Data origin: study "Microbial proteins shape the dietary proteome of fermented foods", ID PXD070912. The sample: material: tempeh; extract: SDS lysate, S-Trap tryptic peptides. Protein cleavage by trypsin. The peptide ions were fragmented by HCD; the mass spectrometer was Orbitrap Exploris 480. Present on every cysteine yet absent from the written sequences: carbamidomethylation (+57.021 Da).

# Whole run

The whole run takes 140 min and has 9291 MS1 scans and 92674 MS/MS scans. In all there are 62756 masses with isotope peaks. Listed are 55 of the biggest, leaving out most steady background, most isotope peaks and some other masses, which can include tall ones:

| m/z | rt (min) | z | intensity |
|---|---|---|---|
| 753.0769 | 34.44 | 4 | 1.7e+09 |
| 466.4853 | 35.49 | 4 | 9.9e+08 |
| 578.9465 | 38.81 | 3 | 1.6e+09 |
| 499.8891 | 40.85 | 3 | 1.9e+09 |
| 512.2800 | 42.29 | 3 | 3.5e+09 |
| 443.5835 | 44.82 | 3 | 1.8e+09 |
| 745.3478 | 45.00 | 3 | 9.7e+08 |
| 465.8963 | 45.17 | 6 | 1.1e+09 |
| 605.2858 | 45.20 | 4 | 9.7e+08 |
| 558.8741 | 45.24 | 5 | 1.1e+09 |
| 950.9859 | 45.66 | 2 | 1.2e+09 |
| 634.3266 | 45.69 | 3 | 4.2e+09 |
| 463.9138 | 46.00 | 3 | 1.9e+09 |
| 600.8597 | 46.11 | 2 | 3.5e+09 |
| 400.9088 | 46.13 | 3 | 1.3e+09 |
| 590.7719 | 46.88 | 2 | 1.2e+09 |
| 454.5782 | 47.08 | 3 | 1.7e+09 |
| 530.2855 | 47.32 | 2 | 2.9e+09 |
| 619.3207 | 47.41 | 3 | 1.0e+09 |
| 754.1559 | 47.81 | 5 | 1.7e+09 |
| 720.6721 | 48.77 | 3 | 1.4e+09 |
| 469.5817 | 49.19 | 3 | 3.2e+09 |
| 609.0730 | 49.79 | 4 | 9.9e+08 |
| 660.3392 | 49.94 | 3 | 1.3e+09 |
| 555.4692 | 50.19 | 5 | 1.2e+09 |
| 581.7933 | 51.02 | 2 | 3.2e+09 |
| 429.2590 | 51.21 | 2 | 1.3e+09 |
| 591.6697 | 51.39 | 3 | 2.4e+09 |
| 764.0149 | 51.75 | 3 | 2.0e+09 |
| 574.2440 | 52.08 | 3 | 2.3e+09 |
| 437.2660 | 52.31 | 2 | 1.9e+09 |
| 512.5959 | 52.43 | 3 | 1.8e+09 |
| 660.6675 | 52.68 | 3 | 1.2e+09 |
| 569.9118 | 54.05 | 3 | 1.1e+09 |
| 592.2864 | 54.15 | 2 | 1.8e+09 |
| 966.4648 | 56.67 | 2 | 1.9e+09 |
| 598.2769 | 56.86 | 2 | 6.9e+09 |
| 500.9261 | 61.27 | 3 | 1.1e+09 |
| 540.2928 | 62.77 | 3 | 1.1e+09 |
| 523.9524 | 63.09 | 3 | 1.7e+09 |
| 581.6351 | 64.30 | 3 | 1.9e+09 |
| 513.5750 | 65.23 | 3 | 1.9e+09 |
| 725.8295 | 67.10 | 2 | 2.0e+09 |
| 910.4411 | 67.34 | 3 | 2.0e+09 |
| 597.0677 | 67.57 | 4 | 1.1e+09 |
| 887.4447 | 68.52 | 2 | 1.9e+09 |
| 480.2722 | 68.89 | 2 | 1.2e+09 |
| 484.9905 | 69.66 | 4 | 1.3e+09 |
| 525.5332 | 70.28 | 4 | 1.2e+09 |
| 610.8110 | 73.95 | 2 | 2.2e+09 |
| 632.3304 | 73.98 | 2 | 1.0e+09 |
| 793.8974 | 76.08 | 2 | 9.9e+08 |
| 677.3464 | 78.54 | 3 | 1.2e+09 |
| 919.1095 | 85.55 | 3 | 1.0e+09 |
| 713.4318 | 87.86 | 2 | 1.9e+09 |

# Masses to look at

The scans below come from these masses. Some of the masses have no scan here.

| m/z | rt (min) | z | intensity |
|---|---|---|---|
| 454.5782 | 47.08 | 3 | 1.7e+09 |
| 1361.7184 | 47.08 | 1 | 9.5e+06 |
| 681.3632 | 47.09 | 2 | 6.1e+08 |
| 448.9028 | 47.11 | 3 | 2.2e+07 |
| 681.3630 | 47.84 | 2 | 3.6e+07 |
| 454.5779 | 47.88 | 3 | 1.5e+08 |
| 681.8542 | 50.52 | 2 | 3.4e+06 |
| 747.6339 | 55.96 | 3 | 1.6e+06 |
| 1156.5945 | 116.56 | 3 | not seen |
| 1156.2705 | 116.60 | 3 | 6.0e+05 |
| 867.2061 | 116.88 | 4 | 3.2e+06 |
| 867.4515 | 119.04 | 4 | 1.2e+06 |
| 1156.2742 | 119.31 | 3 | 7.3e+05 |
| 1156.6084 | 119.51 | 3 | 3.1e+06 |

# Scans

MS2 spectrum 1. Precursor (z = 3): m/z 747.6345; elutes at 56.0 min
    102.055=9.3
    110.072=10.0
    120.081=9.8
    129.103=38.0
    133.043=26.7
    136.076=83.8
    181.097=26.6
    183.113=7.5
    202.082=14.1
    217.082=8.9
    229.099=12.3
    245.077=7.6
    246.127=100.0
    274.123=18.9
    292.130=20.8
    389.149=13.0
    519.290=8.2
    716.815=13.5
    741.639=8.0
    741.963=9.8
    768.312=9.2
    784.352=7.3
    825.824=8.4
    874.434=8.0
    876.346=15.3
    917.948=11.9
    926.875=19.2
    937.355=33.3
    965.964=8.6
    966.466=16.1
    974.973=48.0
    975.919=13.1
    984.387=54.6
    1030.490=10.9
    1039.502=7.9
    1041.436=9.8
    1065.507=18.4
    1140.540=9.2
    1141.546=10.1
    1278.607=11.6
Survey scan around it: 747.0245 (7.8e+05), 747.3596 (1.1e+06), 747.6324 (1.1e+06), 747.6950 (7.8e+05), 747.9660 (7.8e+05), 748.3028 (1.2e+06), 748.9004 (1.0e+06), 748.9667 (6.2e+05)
Top candidate: CLDTTDFCYKPCKSSDED, 90%
Marked peaks: 102.055 = E immonium, 120.081 = F immonium, 133.043 = a1, 136.076 = Y immonium, 217.082 = internal DT, 245.077 = y2-H2O, 246.127 = a2, 274.123 = b2, 389.149 = b3, 741.963 = parent-NH3^3+, 768.312 = y12^2+, 825.824 = y13^2+, 876.346 = y14^2+, 926.875 = y15^2+, 937.355 = y8, 984.387 = y16^2+

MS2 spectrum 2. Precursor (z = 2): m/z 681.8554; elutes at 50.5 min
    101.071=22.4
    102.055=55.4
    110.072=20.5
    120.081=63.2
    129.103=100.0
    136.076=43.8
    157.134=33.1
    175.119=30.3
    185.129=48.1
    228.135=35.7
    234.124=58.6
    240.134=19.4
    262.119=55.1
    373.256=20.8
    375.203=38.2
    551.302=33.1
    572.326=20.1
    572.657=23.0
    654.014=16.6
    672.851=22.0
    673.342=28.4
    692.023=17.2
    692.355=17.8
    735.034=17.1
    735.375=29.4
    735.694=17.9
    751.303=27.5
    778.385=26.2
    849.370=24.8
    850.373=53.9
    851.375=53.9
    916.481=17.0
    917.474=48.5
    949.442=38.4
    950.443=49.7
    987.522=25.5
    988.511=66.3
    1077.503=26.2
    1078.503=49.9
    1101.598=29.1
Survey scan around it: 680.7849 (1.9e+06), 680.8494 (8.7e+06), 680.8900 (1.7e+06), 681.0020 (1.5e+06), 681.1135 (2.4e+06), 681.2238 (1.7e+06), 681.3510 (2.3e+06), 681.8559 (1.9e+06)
Top candidate: NFLAGEKDN[Deamidated]VVR, 80%; alternatively something unlisted, 20%
Marked peaks: 102.055 = E immonium, 120.081 = F immonium, 175.119 = y1, 234.124 = a2, 262.119 = b2, 373.256 = y3, 375.203 = b3, 551.302 = y10^2+, 672.851 = parent-H2O^2+, 673.342 = parent-NH3^2+, 917.474 = y8, 988.511 = y9, 1101.598 = y10

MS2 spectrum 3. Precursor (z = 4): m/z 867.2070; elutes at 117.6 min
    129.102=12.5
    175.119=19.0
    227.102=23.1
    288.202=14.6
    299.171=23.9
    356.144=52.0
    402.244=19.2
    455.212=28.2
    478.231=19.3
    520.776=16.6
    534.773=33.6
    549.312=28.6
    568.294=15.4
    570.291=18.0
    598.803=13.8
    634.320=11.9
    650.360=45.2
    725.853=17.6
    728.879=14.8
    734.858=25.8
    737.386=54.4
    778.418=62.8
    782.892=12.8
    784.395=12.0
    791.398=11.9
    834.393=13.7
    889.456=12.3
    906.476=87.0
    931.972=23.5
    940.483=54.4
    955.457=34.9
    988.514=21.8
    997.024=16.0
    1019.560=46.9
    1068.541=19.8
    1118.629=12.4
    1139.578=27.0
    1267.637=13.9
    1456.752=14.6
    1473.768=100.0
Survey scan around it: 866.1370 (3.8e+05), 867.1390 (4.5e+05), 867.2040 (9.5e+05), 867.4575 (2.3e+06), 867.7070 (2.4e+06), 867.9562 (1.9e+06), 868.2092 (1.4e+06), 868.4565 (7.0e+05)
Top candidate: TNDRPSIGNLAGANSLLNALPEEVIQQTFNLR, 99%
Marked peaks: 175.119 = y1, 227.102 = internal PE, 288.202 = y2, 299.171 = internal NLA, 356.144 = internal PEE, 402.244 = y3, 455.212 = internal PEEV, 478.231 = b9^2+, 534.773 = b10^2+, 549.312 = y4, 568.294 = internal PEEVI, 570.291 = b11^2+, 598.803 = b12^2+, 634.320 = b13^2+, 650.360 = y5, 725.853 = b15-H2O^2+, 728.879 = y12-NH3^2+, 734.858 = b15^2+, 737.386 = y12^2+, 778.418 = y6, 782.892 = b16-NH3^2+, 784.395 = b7, 791.398 = b16^2+, 889.456 = y7-NH3, 906.476 = y7, 931.972 = b19-NH3^2+, 940.483 = b19^2+, 955.457 = b9, 988.514 = b20-NH3^2+, 997.024 = b20^2+, 1019.560 = y8, 1068.541 = b10, 1118.629 = y9, 1139.578 = b11, 1267.637 = b13, 1456.752 = y12-NH3, 1473.768 = y12

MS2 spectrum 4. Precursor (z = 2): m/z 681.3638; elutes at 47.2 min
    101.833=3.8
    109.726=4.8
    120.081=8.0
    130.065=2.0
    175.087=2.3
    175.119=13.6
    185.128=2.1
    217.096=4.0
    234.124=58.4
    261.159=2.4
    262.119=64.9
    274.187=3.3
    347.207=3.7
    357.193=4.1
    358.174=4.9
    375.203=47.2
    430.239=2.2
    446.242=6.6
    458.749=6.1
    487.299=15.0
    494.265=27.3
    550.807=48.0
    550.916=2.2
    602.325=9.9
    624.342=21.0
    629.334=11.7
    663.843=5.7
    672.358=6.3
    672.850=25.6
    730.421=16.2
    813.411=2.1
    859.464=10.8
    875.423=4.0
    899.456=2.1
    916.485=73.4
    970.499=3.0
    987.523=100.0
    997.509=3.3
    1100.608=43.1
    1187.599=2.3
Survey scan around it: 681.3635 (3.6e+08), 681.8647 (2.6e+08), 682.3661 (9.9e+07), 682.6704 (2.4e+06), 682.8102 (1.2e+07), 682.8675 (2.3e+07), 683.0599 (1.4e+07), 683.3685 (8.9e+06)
Top candidate: NFLAGEKDNVVR, 99%
Marked peaks: 120.081 = F immonium, 175.119 = y1, 185.128 = internal LA, 234.124 = a2, 261.159 = internal FL, 262.119 = b2, 274.187 = y2, 347.207 = a3, 357.193 = b3-H2O, 358.174 = b3-NH3, 375.203 = b3, 430.239 = y7^2+, 446.242 = b4, 458.749 = y8^2+, 487.299 = y4, 494.265 = y9^2+, 550.807 = y10^2+, 602.325 = y5, 624.342 = y11^2+, 672.358 = parent-H2O^2+, 672.850 = parent-NH3^2+, 730.421 = y6, 859.464 = y7, 875.423 = b8, 899.456 = y8-NH3, 916.485 = y8, 970.499 = y9-NH3, 987.523 = y9, 1100.608 = y10, 1187.599 = b11

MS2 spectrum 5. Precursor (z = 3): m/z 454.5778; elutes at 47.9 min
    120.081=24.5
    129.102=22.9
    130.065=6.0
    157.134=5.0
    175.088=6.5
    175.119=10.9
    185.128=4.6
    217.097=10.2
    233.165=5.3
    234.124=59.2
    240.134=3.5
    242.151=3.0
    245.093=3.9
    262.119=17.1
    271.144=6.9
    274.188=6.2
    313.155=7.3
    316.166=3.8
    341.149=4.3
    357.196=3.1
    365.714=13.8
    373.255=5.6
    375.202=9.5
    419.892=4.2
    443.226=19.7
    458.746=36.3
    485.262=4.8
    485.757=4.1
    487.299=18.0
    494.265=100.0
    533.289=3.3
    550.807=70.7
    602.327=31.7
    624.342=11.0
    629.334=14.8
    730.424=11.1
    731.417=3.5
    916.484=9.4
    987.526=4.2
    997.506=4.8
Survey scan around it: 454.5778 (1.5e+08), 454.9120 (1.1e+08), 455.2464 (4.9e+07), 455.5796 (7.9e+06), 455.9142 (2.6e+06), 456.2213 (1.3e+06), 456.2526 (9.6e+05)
The same neutral mass as scan 4, at another charge. The peaks in common include scan 4's y5, y6, y8, y8^2+, y9, y9^2+, y10^2+ and y11^2+.
Top candidate: NFLAGEKDNVVR, 99%
Marked peaks: 120.081 = F immonium, 157.134 = internal LA-CO, 175.119 = y1, 185.128 = internal LA, 234.124 = a2, 242.151 = internal LAG, 245.093 = b2-NH3, 262.119 = b2, 274.188 = y2, 357.196 = b3-H2O, 365.714 = y6^2+, 373.255 = y3, 375.202 = b3, 458.746 = y8^2+, 485.262 = y9-H2O^2+, 485.757 = y9-NH3^2+, 487.299 = y4, 494.265 = y9^2+, 550.807 = y10^2+, 602.327 = y5, 624.342 = y11^2+, 730.424 = y6, 916.484 = y8, 987.526 = y9

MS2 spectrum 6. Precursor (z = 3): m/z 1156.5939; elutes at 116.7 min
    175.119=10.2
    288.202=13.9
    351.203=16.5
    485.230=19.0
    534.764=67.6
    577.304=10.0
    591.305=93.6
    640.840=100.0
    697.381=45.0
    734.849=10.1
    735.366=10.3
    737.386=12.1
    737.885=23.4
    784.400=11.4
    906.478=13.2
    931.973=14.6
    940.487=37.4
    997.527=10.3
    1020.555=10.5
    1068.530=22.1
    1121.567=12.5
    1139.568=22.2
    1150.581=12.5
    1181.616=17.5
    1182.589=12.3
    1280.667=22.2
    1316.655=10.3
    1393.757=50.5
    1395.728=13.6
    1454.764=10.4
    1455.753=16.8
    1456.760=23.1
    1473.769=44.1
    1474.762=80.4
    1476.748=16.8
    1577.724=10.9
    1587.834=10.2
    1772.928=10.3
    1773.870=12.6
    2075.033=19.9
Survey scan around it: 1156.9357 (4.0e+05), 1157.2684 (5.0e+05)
Top candidate: TNDRPSIGNLAGANSLLN[Deamidated]ALPEEVIQQTFNLR via the M+1 peak, 45%; alternatively TNDRPSIGNLAGAN[Deamidated]SLLN[Deamidated]ALPEEVIQQTFNLR, 15%; alternatively TNDRPSIGNLAGANSLLNALPEEVIQ[Deamidated]QTFNLR via the M+1 peak, 10%; alternatively TNDRPSIGNLAGANSLLN[Deamidated]ALPEEVIQQTFN[Deamidated]LR, 10%; alternatively something unlisted, 20%
Marked peaks, taking the likeliest candidate: 175.119 = y1, 288.202 = y2, 734.849 = b15^2+, 737.386 = y12^2+, 737.885 = y12^2+ isotope, 784.400 = b7, 906.478 = y7, 931.973 = b19-H2O^2+, 997.527 = b20^2+, 1068.530 = b10, 1121.567 = b11-H2O, 1139.568 = b11, 1150.581 = parent-NH3^3+, 1455.753 = y12-H2O, 1456.760 = y12-NH3, 1473.769 = y12, 1474.762 = y12 isotope, 1772.928 = y15

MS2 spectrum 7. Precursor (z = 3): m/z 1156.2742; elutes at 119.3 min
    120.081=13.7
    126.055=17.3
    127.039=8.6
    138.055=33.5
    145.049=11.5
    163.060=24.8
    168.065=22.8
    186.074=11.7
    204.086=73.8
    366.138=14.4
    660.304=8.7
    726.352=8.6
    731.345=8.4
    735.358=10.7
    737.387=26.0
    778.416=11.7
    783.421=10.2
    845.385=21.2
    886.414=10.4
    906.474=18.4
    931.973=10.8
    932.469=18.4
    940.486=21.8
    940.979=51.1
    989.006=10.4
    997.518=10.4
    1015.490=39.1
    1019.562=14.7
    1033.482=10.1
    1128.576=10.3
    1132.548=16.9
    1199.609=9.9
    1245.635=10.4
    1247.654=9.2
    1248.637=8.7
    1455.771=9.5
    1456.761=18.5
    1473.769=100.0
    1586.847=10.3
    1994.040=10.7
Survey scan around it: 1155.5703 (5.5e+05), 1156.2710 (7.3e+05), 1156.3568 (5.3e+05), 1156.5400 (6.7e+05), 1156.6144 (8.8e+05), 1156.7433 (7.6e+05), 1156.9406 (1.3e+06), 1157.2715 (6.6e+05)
Top candidate: TNDRPSIGN[Deamidated]LAGANSLLNALPEEVIQQTFNLR, 20%; alternatively TN[Deamidated]DRPSIGNLAGANSLLNALPEEVIQQTFNLR, 15%; alternatively TNDRPSIGNLAGAN[Deamidated]SLLNALPEEVIQQTFNLR, 15%; alternatively something unlisted, 50%
The site of the modification is ambiguous.
Marked peaks, taking the likeliest candidate: 120.081 = F immonium, 726.352 = b15-H2O^2+, 735.358 = b15^2+, 737.387 = y12^2+, 778.416 = y6, 906.474 = y7, 931.973 = b19-H2O^2+, 932.469 = b19-NH3^2+, 940.979 = b19^2+, 989.006 = b20-NH3^2+, 997.518 = b20^2+, 1019.562 = y8, 1247.654 = y10, 1455.771 = y12-H2O, 1456.761 = y12-NH3, 1473.769 = y12, 1586.847 = y13, 1994.040 = b20

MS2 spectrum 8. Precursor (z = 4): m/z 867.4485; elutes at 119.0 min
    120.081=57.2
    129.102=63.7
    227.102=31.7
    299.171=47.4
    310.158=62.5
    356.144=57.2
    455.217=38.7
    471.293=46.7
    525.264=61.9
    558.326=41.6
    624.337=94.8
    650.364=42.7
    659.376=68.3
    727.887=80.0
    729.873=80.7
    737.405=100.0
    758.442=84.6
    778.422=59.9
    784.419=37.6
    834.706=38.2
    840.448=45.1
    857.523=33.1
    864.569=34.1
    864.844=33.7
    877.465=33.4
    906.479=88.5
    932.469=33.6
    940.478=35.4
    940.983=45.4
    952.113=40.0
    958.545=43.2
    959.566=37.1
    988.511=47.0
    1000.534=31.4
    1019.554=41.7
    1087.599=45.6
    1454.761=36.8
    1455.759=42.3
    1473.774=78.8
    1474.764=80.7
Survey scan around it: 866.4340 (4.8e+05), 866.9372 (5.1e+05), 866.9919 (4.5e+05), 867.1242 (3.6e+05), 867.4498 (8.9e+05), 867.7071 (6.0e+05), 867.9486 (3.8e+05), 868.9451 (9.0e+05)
Top candidate: TNDRPSIGNLAGAN[Deamidated]SLLNALPEEVIQQTFNLR, 10%; alternatively TN[Deamidated]DRPSIGNLAGANSLLNALPEEVIQQTFNLR, 10%; alternatively TNDRPSIGNLAGANSLLN[Deamidated]ALPEEVIQQTFNLR, 5%; alternatively TNDRPSIGN[Deamidated]LAGANSLLNALPEEVIQQTFNLR, 5%; alternatively something unlisted, 70%
The site of the modification is ambiguous.
Marked peaks, taking the likeliest candidate: 120.081 = F immonium, 299.171 = internal NLA, 356.144 = internal PEE, 455.217 = internal PEEV, 624.337 = y10^2+, 650.364 = y5, 778.422 = y6, 877.465 = y15-H2O^2+, 906.479 = y7, 932.469 = b19-NH3^2+, 940.983 = b19^2+, 988.511 = b20-H2O^2+, 1019.554 = y8, 1455.759 = y12-H2O, 1473.774 = y12

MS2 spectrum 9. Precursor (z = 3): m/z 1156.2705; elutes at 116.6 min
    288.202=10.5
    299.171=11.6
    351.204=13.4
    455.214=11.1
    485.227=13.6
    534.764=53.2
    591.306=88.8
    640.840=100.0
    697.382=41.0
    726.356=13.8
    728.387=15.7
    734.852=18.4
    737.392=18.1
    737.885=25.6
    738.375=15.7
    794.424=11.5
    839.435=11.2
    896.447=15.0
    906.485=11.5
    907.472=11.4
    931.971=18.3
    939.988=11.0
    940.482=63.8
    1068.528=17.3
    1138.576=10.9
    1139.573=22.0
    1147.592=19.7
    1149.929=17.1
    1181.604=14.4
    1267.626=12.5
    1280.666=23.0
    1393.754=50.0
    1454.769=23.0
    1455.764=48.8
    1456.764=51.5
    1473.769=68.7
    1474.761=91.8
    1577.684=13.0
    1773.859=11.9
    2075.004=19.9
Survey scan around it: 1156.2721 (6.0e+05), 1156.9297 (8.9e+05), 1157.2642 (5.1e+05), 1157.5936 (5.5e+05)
Top candidate: TNDRPSIGNLAGANSLLNALPEEVIQQTFN[Deamidated]LR, 30%; alternatively TNDRPSIGNLAGANSLLNALPEEVIQQTFNLR via the M+1 peak, 25%; alternatively TNDRPSIGNLAGANSLLNALPEEVIQ[Deamidated]QTFNLR, 15%; alternatively TNDRPSIGNLAGANSLLNALPEEVIQQ[Deamidated]TFNLR, 15%; alternatively something unlisted, 15%
Marked peaks, taking the likeliest candidate: 288.202 = y2, 299.171 = internal NLA, 455.214 = internal PEEV, 726.356 = b15-NH3^2+, 734.852 = b15^2+, 737.885 = y12^2+, 794.424 = y13^2+, 839.435 = b17-NH3^2+, 896.447 = b18-NH3^2+, 907.472 = y7, 931.971 = b19-NH3^2+, 940.482 = b19^2+, 1068.528 = b10, 1139.573 = b11, 1267.626 = b13, 1280.666 = b25^2+, 1456.764 = y12-H2O, 1474.761 = y12

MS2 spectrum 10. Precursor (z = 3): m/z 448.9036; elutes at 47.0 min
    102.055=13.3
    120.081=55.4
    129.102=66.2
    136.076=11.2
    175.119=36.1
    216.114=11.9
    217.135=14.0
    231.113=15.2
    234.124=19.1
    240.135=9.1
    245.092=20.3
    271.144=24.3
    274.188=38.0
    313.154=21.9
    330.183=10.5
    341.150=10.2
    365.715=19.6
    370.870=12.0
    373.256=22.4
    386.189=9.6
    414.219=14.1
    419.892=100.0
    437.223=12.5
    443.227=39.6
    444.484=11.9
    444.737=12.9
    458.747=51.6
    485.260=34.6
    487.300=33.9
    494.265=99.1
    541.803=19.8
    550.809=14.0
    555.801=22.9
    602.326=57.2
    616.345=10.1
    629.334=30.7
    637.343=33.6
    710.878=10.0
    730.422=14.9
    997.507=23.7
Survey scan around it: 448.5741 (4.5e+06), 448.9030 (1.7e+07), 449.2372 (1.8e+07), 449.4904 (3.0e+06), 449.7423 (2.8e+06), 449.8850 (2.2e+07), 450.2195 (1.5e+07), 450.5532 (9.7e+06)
Against scan 5, this peptide measures about 17.02 Da lighter. Shared peaks include that scan's y3, y4, y5, y6, y6^2+, y8^2+, y9^2+ and y10^2+. Moved by the same mass: that scan's b2 to 245.092.
Top candidate: N[Ammonia-loss]FLAGEKDNVVR, 75%; alternatively something unlisted, 25%
Marked peaks: 102.055 = E immonium, 120.081 = F immonium, 175.119 = y1, 245.092 = b2, 274.188 = y2, 330.183 = a3, 341.150 = b3-NH3, 365.715 = y6^2+, 373.256 = y3, 443.227 = parent-NH3^3+, 458.747 = y8^2+, 485.260 = y9-H2O^2+, 487.300 = y4, 494.265 = y9^2+, 541.803 = y10-H2O^2+, 550.809 = y10^2+, 602.326 = y5, 730.422 = y6

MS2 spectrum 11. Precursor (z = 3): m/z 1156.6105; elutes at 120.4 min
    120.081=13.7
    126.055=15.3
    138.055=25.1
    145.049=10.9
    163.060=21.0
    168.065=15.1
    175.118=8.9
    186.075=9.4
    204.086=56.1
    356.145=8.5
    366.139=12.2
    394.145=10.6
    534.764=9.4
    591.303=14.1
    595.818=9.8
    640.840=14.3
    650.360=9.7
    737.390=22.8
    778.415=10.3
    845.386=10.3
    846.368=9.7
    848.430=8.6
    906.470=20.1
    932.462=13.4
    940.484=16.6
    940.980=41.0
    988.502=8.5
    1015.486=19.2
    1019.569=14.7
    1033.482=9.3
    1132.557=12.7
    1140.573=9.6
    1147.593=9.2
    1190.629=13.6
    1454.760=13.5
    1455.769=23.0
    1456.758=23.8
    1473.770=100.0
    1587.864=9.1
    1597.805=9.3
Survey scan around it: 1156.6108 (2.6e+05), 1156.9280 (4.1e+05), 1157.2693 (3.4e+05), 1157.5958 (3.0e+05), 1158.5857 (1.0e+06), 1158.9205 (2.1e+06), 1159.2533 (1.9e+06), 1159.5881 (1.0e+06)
Top candidate: TN[Deamidated]DRPSIGNLAGANSLLNALPEEVIQQTFNLR via the M+1 peak, 85%; alternatively something unlisted, 15%
Marked peaks: 120.081 = F immonium, 175.118 = y1, 356.145 = internal PEE, 650.360 = y5, 737.390 = y12^2+, 778.415 = y6, 848.430 = b17^2+, 906.470 = y7, 932.462 = b19-NH3^2+, 940.980 = b19^2+, 988.502 = b20-H2O^2+, 1019.569 = y8, 1140.573 = b11, 1190.629 = y22-H2O^2+, 1455.769 = y12-H2O, 1456.758 = y12-NH3, 1473.770 = y12

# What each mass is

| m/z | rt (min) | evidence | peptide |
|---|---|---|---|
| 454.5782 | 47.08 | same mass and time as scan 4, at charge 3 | NFLAGEKDNVVR |
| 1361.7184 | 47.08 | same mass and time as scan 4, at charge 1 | NFLAGEKDNVVR |
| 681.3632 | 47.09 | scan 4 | NFLAGEKDNVVR |
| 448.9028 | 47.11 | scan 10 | N[Ammonia-loss]FLAGEKDNVVR (uncertain) |
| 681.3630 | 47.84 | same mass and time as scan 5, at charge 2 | NFLAGEKDNVVR |
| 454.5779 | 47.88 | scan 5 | NFLAGEKDNVVR |
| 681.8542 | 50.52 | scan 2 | NFLAGEKDN[Deamidated]VVR (uncertain) |
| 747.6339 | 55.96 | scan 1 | CLDTTDFCYKPCKSSDED |
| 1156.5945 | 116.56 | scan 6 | TNDRPSIGNLAGANSLLN[Deamidated]ALPEEVIQQTFNLR via the M+1 peak (only a guess) |
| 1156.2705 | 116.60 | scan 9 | TNDRPSIGNLAGANSLLNALPEEVIQQTFN[Deamidated]LR (modification uncertain) |
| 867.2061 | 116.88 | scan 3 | TNDRPSIGNLAGANSLLNALPEEVIQQTFNLR |
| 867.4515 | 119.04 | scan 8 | TNDRPSIGNLAGAN[Deamidated]SLLNALPEEVIQQTFNLR (only a guess) |
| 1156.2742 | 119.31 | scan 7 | TNDRPSIGN[Deamidated]LAGANSLLNALPEEVIQQTFNLR (only a guess) |
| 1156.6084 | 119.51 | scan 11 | TN[Deamidated]DRPSIGNLAGANSLLNALPEEVIQQTFNLR via the M+1 peak |